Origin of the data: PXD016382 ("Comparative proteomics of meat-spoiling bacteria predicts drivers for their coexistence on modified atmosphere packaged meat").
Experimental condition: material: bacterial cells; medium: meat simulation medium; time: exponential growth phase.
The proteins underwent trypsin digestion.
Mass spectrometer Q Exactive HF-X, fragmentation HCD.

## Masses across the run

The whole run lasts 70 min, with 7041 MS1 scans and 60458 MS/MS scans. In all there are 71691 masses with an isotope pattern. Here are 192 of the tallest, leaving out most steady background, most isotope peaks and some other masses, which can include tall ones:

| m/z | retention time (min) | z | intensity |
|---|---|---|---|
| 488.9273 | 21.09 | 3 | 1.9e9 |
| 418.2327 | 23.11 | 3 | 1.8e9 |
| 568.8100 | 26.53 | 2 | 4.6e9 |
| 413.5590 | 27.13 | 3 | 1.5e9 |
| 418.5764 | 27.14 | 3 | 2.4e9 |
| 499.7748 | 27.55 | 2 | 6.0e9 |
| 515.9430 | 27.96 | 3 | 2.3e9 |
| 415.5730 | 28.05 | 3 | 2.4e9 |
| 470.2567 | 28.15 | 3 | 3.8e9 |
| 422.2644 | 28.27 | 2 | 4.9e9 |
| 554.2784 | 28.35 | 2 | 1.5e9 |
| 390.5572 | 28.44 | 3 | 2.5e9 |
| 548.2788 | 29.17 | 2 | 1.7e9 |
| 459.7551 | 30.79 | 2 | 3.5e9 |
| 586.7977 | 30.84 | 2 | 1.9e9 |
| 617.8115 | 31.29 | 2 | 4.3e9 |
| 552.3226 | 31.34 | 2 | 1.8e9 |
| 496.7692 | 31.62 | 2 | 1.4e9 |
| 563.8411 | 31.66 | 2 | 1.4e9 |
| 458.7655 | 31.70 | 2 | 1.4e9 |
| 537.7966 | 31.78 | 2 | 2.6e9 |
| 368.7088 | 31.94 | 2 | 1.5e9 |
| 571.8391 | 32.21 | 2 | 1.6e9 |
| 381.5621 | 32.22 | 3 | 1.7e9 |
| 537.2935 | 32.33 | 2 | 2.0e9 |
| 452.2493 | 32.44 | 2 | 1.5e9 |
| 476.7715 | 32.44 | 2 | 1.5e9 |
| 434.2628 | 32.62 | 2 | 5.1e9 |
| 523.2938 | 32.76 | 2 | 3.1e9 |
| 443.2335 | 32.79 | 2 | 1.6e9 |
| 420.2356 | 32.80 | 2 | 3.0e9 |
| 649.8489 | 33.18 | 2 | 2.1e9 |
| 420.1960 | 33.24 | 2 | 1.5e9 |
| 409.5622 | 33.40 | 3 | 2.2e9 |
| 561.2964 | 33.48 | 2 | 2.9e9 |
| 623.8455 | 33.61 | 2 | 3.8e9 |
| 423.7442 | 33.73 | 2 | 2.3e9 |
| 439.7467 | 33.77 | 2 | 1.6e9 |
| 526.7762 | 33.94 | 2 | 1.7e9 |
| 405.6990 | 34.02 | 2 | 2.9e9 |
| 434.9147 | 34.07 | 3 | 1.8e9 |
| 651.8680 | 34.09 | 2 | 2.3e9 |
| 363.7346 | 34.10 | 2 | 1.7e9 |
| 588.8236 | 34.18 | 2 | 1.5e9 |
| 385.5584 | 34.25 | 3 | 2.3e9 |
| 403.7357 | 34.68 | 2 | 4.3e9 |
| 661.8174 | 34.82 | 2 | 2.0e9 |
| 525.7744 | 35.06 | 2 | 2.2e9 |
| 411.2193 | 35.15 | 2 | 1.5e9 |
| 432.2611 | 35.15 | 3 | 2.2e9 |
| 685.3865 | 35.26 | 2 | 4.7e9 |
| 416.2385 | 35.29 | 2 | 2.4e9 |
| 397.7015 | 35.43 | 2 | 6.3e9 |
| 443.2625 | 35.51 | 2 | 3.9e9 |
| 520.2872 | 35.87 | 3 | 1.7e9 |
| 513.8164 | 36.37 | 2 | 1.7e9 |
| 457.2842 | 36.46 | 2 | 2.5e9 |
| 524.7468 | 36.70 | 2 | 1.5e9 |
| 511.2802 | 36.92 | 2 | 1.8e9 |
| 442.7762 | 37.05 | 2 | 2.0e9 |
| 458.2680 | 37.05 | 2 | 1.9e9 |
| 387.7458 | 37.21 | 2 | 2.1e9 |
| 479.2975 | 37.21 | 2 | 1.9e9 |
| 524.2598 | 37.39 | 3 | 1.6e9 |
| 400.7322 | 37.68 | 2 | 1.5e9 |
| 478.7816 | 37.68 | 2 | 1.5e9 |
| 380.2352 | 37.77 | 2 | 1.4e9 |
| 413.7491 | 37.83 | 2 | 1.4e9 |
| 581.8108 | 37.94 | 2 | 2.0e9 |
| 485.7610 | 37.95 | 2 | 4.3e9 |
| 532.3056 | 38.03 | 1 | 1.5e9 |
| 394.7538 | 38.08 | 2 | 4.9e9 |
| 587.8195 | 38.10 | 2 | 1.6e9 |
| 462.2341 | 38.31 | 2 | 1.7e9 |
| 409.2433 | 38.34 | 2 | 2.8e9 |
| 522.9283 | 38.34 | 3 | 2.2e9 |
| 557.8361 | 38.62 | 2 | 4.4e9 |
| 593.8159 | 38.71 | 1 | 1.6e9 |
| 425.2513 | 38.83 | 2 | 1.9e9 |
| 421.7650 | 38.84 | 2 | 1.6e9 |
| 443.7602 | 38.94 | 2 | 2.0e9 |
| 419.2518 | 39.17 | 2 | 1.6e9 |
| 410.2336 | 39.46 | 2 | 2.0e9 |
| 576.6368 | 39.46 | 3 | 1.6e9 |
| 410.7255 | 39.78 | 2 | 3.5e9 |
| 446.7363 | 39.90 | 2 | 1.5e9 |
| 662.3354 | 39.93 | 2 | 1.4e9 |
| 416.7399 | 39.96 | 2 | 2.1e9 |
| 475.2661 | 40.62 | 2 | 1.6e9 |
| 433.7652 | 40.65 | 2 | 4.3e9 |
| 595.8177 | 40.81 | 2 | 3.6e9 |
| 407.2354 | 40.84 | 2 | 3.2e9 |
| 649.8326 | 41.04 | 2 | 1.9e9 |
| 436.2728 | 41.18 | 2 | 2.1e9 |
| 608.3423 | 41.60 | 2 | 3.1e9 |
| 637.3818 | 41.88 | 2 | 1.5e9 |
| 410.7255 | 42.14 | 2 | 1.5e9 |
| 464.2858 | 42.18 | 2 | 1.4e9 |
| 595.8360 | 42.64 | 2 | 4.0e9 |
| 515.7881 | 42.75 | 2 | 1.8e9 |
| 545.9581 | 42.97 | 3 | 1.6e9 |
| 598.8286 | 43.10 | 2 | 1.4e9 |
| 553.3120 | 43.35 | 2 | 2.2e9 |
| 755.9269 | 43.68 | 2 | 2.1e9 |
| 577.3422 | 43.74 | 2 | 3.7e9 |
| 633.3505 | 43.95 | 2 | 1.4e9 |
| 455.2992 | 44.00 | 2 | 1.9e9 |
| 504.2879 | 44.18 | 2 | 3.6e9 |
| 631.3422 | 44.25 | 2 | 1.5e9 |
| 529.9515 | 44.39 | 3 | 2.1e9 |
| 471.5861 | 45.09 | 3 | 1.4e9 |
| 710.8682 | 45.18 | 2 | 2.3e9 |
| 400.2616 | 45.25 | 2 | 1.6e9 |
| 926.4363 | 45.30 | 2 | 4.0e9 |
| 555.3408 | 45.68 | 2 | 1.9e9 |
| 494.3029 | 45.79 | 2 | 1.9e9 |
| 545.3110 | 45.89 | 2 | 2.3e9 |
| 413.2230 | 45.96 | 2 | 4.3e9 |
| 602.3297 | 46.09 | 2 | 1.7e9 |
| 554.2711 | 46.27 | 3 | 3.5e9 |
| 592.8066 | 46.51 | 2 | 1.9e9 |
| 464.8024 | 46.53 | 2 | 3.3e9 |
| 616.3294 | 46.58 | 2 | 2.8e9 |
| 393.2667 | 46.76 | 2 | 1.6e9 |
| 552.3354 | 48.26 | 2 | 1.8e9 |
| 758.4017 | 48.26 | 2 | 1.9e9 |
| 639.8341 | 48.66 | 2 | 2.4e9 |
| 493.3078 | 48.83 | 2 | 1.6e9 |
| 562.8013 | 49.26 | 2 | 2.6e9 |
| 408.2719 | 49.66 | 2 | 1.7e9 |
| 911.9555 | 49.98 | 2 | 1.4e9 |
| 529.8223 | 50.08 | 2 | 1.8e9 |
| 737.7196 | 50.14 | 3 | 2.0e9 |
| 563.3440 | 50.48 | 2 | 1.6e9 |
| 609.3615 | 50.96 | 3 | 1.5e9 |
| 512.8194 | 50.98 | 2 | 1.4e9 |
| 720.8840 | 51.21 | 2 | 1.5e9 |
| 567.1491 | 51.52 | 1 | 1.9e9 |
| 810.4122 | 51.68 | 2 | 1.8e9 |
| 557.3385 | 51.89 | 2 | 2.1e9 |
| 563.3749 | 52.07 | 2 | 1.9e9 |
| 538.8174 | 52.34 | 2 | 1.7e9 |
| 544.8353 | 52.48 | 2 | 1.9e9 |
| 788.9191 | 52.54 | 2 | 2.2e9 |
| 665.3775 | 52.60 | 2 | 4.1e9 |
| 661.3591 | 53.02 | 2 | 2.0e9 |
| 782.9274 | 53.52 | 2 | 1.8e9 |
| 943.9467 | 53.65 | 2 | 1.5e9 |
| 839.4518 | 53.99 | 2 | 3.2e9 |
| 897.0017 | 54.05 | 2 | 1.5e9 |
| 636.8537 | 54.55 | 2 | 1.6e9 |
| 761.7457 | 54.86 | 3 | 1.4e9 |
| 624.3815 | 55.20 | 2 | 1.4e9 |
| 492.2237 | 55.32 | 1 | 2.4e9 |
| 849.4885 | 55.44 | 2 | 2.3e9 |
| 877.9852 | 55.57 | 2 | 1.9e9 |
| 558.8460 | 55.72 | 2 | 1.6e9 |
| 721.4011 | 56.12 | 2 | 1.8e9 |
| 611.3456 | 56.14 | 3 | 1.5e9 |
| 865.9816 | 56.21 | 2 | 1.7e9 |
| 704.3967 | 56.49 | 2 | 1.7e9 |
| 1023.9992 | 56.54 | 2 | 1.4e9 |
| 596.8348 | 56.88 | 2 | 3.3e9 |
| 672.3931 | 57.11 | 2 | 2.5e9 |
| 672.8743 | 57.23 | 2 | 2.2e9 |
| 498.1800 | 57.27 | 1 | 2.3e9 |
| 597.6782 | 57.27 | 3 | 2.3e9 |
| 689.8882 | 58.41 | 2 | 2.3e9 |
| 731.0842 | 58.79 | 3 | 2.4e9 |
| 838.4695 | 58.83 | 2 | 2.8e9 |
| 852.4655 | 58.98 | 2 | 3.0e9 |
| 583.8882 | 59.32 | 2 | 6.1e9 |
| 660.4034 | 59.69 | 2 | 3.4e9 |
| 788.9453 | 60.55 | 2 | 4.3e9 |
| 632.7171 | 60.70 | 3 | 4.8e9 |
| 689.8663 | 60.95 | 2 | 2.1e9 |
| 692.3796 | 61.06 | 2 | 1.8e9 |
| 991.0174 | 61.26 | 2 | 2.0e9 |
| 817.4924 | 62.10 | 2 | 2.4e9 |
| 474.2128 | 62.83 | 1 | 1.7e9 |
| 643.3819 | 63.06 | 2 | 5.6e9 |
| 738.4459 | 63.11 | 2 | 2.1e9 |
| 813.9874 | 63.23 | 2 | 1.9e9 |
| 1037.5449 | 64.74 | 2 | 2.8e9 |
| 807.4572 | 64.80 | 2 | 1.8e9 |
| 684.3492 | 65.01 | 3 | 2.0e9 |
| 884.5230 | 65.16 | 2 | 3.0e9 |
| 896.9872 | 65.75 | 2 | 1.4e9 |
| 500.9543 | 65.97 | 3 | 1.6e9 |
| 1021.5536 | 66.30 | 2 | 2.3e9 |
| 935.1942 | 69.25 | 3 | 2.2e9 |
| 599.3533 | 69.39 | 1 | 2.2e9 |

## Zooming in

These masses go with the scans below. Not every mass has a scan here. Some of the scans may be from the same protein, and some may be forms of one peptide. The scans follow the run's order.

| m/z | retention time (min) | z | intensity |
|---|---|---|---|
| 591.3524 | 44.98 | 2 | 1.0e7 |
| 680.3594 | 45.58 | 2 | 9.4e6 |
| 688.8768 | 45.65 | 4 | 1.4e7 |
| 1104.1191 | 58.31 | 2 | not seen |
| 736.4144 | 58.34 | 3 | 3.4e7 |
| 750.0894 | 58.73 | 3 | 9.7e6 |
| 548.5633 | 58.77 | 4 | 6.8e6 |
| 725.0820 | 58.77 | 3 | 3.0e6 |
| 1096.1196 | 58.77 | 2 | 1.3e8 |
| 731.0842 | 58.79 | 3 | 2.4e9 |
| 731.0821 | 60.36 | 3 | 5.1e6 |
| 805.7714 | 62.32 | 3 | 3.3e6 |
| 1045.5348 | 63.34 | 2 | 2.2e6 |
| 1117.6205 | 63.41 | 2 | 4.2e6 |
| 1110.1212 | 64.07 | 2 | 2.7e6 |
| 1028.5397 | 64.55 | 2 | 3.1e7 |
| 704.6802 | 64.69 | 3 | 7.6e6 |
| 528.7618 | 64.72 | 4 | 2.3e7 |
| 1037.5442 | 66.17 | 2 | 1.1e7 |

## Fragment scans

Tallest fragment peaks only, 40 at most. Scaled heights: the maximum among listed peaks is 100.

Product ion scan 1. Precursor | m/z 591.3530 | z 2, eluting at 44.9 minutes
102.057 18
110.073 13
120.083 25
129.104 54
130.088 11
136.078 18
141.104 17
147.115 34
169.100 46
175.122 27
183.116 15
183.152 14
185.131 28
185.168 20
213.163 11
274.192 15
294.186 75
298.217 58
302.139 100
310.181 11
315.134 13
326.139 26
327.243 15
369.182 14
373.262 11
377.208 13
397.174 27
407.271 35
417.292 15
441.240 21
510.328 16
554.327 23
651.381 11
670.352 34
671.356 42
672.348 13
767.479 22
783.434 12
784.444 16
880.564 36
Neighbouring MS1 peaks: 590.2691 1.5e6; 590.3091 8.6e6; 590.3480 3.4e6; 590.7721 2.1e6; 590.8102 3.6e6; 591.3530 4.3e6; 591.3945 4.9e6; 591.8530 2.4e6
Matched peaks: y3 +PAD (302.139), b3 +KVV (327.243), b7 (767.479), b8 +I (880.564), b4-17 (407.271)
Ranking: {"KVVPITEIPAD": "long shot, 30%", "something unlisted": "likely, 70%"}

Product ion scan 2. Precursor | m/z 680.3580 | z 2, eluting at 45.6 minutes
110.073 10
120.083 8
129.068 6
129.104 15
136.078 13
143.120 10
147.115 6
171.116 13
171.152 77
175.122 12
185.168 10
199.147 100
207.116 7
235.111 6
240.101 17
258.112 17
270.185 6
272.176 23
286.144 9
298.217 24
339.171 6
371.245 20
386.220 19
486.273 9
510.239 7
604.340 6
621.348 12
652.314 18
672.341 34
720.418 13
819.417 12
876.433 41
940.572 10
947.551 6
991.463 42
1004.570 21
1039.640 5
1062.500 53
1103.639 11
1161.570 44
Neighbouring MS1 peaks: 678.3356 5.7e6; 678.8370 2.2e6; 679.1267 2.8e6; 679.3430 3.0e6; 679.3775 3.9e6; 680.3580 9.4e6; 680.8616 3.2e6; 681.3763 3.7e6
Matched peaks: y1 +R (175.122), y2 +P (272.176), y3 +V (371.245), y4 +D (486.273), y6 +GE (672.341), y7 +F (819.417), y8 +G (876.433), y9 +D (991.463), y10 +A (1062.500), y11 +V (1161.570), b2 +VV (199.147), b3 +V (298.217), a2 (171.152), internal VA-28 (143.120), internal VA (171.116), internal VVA (270.185), internal VAD (286.144), immonium F (120.083)
Ranking: {"VVVADGFGEDVPR": "near certain, 99%"}

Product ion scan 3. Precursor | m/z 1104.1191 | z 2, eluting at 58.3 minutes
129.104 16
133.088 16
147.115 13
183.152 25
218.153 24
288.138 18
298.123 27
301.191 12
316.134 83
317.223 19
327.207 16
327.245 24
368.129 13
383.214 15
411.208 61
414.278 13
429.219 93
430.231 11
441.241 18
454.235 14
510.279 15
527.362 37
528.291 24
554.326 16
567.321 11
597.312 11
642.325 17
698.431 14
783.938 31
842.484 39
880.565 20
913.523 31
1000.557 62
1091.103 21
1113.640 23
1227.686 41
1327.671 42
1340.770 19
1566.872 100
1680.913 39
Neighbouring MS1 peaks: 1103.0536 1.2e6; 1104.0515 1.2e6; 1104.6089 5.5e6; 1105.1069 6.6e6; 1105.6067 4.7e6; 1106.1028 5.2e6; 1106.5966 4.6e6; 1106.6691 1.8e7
Matched peaks: y1 +K (147.115), y3 +GP (301.191), y4 +I (414.278), y12 (1327.671), b3 +KVV (327.245), b8 (880.565), y1-18 (129.104)
Ranking: {"KVVPITEIPADW[Oxidation]EALDIGPK": "long shot, 35%", "something unlisted": "likely, 65%"}

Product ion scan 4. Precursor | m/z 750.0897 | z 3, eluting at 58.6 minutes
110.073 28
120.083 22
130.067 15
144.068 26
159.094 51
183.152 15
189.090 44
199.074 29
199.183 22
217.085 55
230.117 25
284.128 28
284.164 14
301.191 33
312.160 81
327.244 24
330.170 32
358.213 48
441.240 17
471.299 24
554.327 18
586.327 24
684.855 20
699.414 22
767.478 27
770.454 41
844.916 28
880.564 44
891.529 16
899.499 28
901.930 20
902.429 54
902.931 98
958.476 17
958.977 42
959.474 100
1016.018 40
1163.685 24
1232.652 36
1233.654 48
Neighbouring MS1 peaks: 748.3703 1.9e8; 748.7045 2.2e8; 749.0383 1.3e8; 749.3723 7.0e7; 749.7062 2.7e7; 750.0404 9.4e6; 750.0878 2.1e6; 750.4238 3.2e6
Matched peaks: none
Ranking: no reliable match

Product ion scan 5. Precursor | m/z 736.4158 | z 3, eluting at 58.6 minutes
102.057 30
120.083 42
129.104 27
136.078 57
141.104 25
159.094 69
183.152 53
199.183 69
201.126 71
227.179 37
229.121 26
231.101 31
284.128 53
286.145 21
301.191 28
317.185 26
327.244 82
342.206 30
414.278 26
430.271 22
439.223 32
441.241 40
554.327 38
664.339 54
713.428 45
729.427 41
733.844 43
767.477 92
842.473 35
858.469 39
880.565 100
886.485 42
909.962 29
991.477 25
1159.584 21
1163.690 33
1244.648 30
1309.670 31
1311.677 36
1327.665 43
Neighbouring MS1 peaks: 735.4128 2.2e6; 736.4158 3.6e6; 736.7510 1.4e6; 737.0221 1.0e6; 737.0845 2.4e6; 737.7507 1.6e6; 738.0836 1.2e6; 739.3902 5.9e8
Matched peaks: y3 +GPK (301.191), y4 +I (414.278), y7 +ALD (713.428), y8 +E (842.473), y10 +DW[Oxidation] (1159.584), y12 +PA (1327.665), y12^2 (664.339), b3 +KVV (327.244), b7 (767.477), b8 +I (880.565), b11 +PAD (1163.690), y1-18 (129.104), y12-18 (1309.670), internal PAD (284.128), internal DIG (286.145), internal LDI (342.206), internal PITE (441.241), internal PITEI (554.327), immonium E (102.057), immonium W (159.094)
Ranking: {"KVVPITEIPADW[Oxidation]EALDIGPK": "toss-up, 40%", "something unlisted": "toss-up, 60%"}

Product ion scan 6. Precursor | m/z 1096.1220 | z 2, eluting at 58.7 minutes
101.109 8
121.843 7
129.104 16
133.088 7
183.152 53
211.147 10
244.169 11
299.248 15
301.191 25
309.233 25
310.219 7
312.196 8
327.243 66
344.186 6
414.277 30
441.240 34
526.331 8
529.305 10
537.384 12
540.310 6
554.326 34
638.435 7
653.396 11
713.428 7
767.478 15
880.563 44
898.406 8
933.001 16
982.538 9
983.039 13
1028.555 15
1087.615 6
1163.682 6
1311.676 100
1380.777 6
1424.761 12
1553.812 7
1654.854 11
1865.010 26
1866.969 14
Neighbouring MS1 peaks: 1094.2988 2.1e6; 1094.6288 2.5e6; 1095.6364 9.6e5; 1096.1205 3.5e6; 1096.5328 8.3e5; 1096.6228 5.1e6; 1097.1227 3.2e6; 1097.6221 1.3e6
Matched peaks: y2 +PK (244.169), y3 +G (301.191), y4 +I (414.277), y5 +D (529.305), y7 +AL (713.428), y9 +WE (1028.555), y12 +PAD (1311.676), y13 +I (1424.761), y14 +E (1553.812), y15 +T (1654.854), y17 +PI (1865.010), y17^2 (933.001), y18^2 +V (982.538), b3 +KVV (327.243), b5 +PI (537.384), b6 +T (638.435), b7 +E (767.478), b8 +I (880.563), b11 +PAD (1163.682), y1-18 (129.104), b2-17 (211.147), b3-18 (309.233), b3-17 (310.219), a1 (101.109), a3 (299.248), precursor-17^2 (1087.615), internal PIT (312.196), internal ITE (344.186), internal PITE (441.240), internal PITEI (554.326), y18^2 iso1 (983.039)
Ranking: {"KVVPITEIPADWEALDIGPK": "near certain, 99%"}

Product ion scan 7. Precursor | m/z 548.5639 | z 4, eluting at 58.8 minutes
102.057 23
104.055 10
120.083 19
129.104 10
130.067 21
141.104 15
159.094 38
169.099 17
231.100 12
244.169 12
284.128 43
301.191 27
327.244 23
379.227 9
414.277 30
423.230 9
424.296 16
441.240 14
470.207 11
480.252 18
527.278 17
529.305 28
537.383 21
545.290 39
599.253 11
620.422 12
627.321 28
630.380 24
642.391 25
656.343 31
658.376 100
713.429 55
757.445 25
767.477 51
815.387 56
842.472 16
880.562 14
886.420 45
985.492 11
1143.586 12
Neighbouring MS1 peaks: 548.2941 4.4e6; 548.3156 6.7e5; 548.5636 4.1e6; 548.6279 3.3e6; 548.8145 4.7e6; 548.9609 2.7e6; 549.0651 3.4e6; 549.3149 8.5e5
Same neutral mass as scan 6, at another charge and at about the same time. Recurring here: that scan's b5, b7, b8, y2, y3, y4, y5 and y7.
Matched peaks: y2 +PK (244.169), y3 +G (301.191), y4 +I (414.277), y5 +D (529.305), y6 +L (642.391), y7 +A (713.429), y8 +E (842.472), y10 +DW (1143.586), y12^2 +PA (656.343), b3 +KVV (327.244), b4 +P (424.296), b5 +I (537.383), b7 +TE (767.477), b8 +I (880.562), y1-18 (129.104), b6-18 (620.422), internal PA-28 (141.104), internal PA (169.099), internal TE (231.100), internal PAD (284.128), internal PITE (441.240), internal PADW (470.207), internal PADWE (599.253), immonium E (102.057), immonium W (159.094)
Ranking: {"KVVPITEIPADWEALDIGPK": "near certain, 99%"}
Probable co-eluting peptide: RFPGSIVAGMFGFEK/3 at m/z 548.29, with y3 (423.230), y4 (480.252), b5 (545.290), y5 (627.321), b6 (658.376), b7 (757.445), y7 (815.387), y8 (886.420), y9 (985.492)

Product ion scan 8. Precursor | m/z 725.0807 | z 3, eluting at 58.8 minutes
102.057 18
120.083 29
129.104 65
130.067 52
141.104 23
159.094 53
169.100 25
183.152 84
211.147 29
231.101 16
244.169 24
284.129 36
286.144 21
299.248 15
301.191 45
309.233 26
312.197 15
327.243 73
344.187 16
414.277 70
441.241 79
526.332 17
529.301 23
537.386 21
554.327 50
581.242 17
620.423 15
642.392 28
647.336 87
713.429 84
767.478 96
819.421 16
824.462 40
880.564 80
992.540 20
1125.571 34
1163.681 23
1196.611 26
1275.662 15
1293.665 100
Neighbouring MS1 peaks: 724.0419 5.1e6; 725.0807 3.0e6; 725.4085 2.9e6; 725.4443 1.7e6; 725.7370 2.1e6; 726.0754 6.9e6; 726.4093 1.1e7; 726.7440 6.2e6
Relative to scan 7, this peptide measures about 18.01 Da lighter. The peaks in common include that scan's b7, b8, y2, y3, y4, y5, y6 and y7. Shifted by that mass, divided by the ion's charge: scan 7's y8 to 824.462, y10 to 1125.571, y12^2 to 647.336.
Matched peaks: y2 +PK (244.169), y3 +G (301.191), y4 +I (414.277), y5 +D (529.301), y6 +L (642.392), y7 +A (713.429), y8 +E[Dehydrated] (824.462), y10 +DW (1125.571), y11 +A (1196.611), y12 +P (1293.665), y12^2 (647.336), b3 +KVV (327.243), b5 +PI (537.386), b7 +TE (767.478), b8 +I (880.564), b11 +PAD (1163.681), y1-18 (129.104), y9-18 (992.540), y12-18 (1275.662), b2-17 (211.147), b3-18 (309.233), b6-18 (620.423), a3 (299.248), internal PA-28 (141.104), internal PA (169.100), internal TE (231.101), internal PAD (284.129), internal DIG (286.144), internal PIT (312.197), internal ITE (344.187), internal PITE (441.241), internal PITEI (554.327), internal PADWE[Dehydrated] (581.242), immonium E (102.057), immonium W (159.094)
Ranking: {"KVVPITEIPADWE[Dehydrated]ALDIGPK": "very likely, 90%"}

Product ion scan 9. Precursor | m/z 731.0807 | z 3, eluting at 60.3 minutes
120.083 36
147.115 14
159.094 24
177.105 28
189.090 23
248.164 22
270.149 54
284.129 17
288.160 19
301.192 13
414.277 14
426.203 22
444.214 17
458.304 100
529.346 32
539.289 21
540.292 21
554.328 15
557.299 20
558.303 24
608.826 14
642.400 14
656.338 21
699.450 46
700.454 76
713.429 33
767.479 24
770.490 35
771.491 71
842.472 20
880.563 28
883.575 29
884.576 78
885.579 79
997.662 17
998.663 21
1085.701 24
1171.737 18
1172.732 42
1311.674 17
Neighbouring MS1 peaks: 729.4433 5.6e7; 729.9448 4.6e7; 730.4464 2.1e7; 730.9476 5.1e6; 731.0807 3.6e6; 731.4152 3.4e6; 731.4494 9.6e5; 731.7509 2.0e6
The same neutral mass as scan 7, at another charge, but 2 min later. Shared peaks include scan 7's b7, b8, y3, y4, y6, y7, y8 and y12^2.
Matched peaks: y1 +K (147.115), y3 +GP (301.192), y4 +I (414.277), y6 +LD (642.400), y7 +A (713.429), y8 +E (842.472), y12 (1311.674), y12^2 (656.338), b7 (767.479), b8 +I (880.563), immonium W (159.094)
Ranking: {"KVVPITEIPADWEALDIGPK": "very likely, 90%"}

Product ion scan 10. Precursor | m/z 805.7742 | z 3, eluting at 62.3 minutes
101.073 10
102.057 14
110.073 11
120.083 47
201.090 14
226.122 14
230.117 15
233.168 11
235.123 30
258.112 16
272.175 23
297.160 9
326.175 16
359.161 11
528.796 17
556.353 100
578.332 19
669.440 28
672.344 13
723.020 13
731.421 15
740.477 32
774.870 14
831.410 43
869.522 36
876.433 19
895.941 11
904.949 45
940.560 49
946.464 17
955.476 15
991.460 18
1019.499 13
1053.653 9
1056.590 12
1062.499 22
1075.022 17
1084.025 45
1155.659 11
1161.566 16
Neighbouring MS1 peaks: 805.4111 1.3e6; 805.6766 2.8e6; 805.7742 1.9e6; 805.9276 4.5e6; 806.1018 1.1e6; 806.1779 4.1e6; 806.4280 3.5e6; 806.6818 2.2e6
Matched peaks: y2 +PR (272.175), y6 (672.344), y8 +GF (876.433), y9 +D (991.460), y10 +A (1062.499), y11 +V (1161.566), b6 (731.421), b9 +PID (1056.590), b9^2 (528.796), b10 +V (1155.659), b10^2 (578.332), internal PID (326.175), immonium E (102.057), immonium F (120.083)
Ranking: {"[Carbamidomethyl]-GVKFLEPIDVVVADGFGEDVPR": "long shot, 20%", "GVK[Carbamidomethyl]FLEPIDVVVADGFGEDVPR": "long shot, 10%", "something unlisted": "likely, 70%"}
Localization is not certain.

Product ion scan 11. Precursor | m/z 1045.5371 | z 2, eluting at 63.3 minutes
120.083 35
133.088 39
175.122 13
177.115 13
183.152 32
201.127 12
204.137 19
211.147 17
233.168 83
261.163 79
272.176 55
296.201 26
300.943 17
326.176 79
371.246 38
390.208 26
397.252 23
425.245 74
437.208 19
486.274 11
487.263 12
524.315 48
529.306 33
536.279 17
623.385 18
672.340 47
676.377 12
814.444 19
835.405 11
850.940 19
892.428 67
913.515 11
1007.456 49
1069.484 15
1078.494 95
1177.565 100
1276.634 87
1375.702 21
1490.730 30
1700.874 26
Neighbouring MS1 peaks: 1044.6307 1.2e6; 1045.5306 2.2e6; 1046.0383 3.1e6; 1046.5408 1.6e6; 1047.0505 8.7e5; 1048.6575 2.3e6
Matched peaks: none
Ranking: no reliable match

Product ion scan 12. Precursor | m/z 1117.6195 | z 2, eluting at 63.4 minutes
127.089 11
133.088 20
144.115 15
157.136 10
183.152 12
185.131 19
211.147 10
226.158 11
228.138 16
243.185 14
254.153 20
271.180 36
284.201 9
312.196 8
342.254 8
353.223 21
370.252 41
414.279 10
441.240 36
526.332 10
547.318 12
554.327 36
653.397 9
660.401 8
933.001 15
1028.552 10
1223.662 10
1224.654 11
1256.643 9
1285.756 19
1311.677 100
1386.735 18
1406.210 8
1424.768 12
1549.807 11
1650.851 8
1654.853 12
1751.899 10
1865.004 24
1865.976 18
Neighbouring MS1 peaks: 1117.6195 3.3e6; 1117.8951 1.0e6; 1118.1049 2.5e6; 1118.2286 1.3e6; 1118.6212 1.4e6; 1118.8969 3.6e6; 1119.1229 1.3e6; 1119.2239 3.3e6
Matched peaks: y4 (414.279), y9 (1028.552), y12 +PAD (1311.677), y13 +I (1424.768), y15 +TE (1654.853), y17 +PI (1865.004), y17^2 (933.001), b2 +[Carbamyl]-KV (271.180), b3 +V (370.252), y2-18 (226.158), b2-17 (254.153), b3-17 (353.223), a1 (144.115), a2 (243.185), a3 (342.254), internal AL-28 (157.136), internal PI-28 (183.152), internal AL (185.131), internal PI (211.147), internal PIT (312.196), internal PITE (441.240), internal PITEI (554.327)
Ranking: {"[Carbamyl]-KVVPITEIPADWEALDIGPK": "long shot, 30%", "K[Carbamyl]VVPITEIPADWEALDIGPK": "long shot, 10%", "something unlisted": "toss-up, 60%"}
Localization is not certain.

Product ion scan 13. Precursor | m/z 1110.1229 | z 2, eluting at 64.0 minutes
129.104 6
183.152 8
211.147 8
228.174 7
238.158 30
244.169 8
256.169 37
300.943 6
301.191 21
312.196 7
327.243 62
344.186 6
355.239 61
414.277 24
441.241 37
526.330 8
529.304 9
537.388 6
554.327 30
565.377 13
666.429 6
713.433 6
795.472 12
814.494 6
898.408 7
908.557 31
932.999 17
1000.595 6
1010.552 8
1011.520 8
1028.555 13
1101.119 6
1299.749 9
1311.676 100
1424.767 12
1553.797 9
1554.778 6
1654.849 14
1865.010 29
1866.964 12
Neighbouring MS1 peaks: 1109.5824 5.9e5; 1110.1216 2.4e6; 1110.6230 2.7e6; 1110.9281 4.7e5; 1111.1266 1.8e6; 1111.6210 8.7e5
Against scan 6, the neutral mass is about 28.00 Da heavier. Shared peaks include that scan's y7, y9, y12, y13, y14, y15, y17 and y17^2. Shifted by that mass: that scan's b3 to 355.239, b5 to 565.377, b6 to 666.429, b7 to 795.472, b8 to 908.557.
Matched peaks: y2 +PK (244.169), y3 +G (301.191), y4 +I (414.277), y5 +D (529.304), y7 +AL (713.433), y9 +WE (1028.555), y12 +PAD (1311.676), y13 +I (1424.767), y14 +E (1553.797), y15 +T (1654.849), y17 +PI (1865.010), y17^2 (932.999), b2 +K[Formyl]V (256.169), b3 +V (355.239), b5 +PI (565.377), b6 +T (666.429), b7 +E (795.472), b8 +I (908.557), y9-18 (1010.552), y9-17 (1011.520), b2-18 (238.158), a1 (129.104), a2 (228.174), a3 (327.243), precursor-18^2 (1101.119), internal PI-28 (183.152), internal PI (211.147), internal PIT (312.196), internal ITE (344.186), internal PITE (441.241), internal PITEI (554.327)
Ranking: {"K[Formyl]VVPITEIPADWEALDIGPK": "very likely, 85%", "[Formyl]-KVVPITEIPADWEALDIGPK": "long shot, 5%"}
Localization is not certain.

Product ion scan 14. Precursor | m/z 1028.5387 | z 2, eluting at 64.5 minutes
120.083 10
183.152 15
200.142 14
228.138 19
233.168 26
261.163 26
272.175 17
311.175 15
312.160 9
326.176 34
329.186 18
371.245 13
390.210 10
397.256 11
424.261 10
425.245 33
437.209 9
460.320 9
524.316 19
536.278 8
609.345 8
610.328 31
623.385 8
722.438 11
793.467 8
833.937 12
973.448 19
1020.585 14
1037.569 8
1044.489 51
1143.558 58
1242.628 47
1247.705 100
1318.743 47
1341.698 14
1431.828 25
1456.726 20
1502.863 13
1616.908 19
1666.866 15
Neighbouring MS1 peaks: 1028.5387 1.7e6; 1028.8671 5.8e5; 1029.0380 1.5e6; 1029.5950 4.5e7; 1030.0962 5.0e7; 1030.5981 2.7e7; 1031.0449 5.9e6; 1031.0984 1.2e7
Matched peaks: y2 +PR (272.175), y3 +V (371.245), y9 (973.448), y10 +A (1044.489), y11 +V (1143.558), y12 +V (1242.628), y13 +V (1341.698), y14 +D (1456.726), y16 +PI (1666.866), y16^2 (833.937), b2 +FL (261.163), b3 +E (390.210), a2 (233.168), internal PID (326.176), internal PIDV (425.245), internal PIDVV (524.316), internal PIDVVV (623.385), immonium F (120.083)
Ranking: {"FLEPIDVVVADGFGED[Dehydrated]VPR": "long shot, 35%", "FLEPIDVVVAD[Dehydrated]GFGEDVPR": "long shot, 35%", "FLEPIDVVVADGFGE[Dehydrated]DVPR": "long shot, 15%", "something unlisted": "long shot, 15%"}
Localization is not certain.

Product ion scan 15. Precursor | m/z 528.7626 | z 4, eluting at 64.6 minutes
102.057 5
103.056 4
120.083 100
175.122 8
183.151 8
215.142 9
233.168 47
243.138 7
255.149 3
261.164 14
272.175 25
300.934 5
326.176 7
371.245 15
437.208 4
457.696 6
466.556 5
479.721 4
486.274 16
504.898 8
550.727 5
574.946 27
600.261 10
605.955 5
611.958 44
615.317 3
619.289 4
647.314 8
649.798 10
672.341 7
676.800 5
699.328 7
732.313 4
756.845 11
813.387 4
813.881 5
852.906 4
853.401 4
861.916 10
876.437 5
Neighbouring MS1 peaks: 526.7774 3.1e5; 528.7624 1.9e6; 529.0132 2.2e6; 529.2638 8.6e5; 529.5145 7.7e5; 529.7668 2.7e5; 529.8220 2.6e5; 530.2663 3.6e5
Against scan 2, this peptide measures about 752.32 Da heavier. The peaks in common include scan 2's y1, y2, y3, y4, y6 and y8.
Matched peaks: y1 +R (175.122), y2 +P (272.175), y3 +V (371.245), y4 +D (486.274), y5 +E (615.317), y6 +G (672.341), y8 +GF (876.437), y10^2 +AD[Cation:Ca] (550.727), y11^2 +V (600.261), y12^2 +V (649.798), y13^2 +V (699.328), y14^2 +D (756.845), y15^2 +I (813.387), y16^2 +P (861.916), b2 +FL (261.164), y2-17 (255.149), y16-18^2 (852.906), y16-17^2 (853.401), a2 (233.168), internal LE-28 (215.142), internal LE (243.138), internal PID (326.176), immonium E (102.057), immonium F (120.083)
Ranking: {"FLEPIDVVVADGFGEDVPR, carrying a calcium ion in place of two protons (+37.947 Da) at an undetermined site": "very likely, 90%"}

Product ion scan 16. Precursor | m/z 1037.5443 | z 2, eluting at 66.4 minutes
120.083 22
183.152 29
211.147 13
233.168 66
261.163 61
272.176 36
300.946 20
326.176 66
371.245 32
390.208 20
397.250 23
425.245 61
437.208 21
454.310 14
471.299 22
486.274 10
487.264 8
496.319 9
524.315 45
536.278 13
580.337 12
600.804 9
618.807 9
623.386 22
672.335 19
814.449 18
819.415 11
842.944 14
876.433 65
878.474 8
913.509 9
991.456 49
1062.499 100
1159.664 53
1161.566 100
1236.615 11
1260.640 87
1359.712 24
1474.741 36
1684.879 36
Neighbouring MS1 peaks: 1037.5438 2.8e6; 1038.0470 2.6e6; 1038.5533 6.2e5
Compared with scan 15, the neutral mass is about 37.95 Da lighter. Shared peaks include scan 15's b2, y2, y3, y4, y6 and y8. Shifted by that mass, divided by the ion's charge: scan 15's y16^2 to 842.944.
Matched peaks: y2 +PR (272.176), y3 +V (371.245), y4 +D (486.274), y6 +GE (672.335), y7 +F (819.415), y8 +G (876.433), y9 +D (991.456), y10 +A (1062.499), y11 +V (1161.566), y12 +V (1260.640), y13 +V (1359.712), y14 +D (1474.741), y16 +PI (1684.879), y16^2 (842.944), b2 +FL (261.163), b3 +E (390.208), b4 +P (487.264), b7 +IDV (814.449), b8 +V (913.509), a2 (233.168), internal PI-28 (183.152), internal PI (211.147), internal PID (326.176), internal PIDV (425.245), internal PIDVV (524.315), internal PIDVVV (623.386), immonium F (120.083)
Ranking: {"FLEPIDVVVADGFGEDVPR": "near certain, 99%"}

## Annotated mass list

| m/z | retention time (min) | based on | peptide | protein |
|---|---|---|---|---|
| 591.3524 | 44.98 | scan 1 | KVVPITEIPAD (only a guess) | pgk, if the peptide is right |
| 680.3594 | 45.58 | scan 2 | VVVADGFGEDVPR | pgk |
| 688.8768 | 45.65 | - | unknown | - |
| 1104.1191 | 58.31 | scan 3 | KVVPITEIPADW[Oxidation]EALDIGPK (only a guess) | pgk, if the peptide is right |
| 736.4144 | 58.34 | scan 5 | KVVPITEIPADW[Oxidation]EALDIGPK (only a guess) | pgk, if the peptide is right |
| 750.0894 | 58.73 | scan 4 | unknown | - |
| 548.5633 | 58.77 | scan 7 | KVVPITEIPADWEALDIGPK | pgk |
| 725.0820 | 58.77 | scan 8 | KVVPITEIPADWE[Dehydrated]ALDIGPK | pgk |
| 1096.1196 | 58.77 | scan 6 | KVVPITEIPADWEALDIGPK | pgk |
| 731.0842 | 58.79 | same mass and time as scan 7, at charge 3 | KVVPITEIPADWEALDIGPK | pgk |
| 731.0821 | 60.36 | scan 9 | KVVPITEIPADWEALDIGPK | pgk |
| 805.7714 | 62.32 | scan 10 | [Carbamidomethyl]-GVKFLEPIDVVVADGFGEDVPR (only a guess) | pgk, if the peptide is right |
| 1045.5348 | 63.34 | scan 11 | unknown | - |
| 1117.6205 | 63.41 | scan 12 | [Carbamyl]-KVVPITEIPADWEALDIGPK (only a guess) | pgk, if the peptide is right |
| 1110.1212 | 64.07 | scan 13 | K[Formyl]VVPITEIPADWEALDIGPK (site uncertain) | pgk |
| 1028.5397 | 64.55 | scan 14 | FLEPIDVVVADGFGED[Dehydrated]VPR (site uncertain) | pgk |
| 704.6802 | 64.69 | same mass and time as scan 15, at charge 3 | FLEPIDVVVADGFGEDVPR and a calcium ion in place of two protons (+37.947 Da), position not fixed by the fragments | pgk |
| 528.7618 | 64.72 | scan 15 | FLEPIDVVVADGFGEDVPR, carrying a calcium ion in place of two protons (+37.947 Da) at an undetermined site | pgk |
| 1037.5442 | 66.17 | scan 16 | FLEPIDVVVADGFGEDVPR | pgk |

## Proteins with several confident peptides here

- Scans 2, 6, 7, 8, 9, 13, 14, 15 and 16: 3 peptides of Phosphoglycerate kinase (pgk, A0A1D2KJJ8). These scans cover residues 260-298 of its 393 residues. Scans 1, 3, 5, 10 and 12 may belong here too.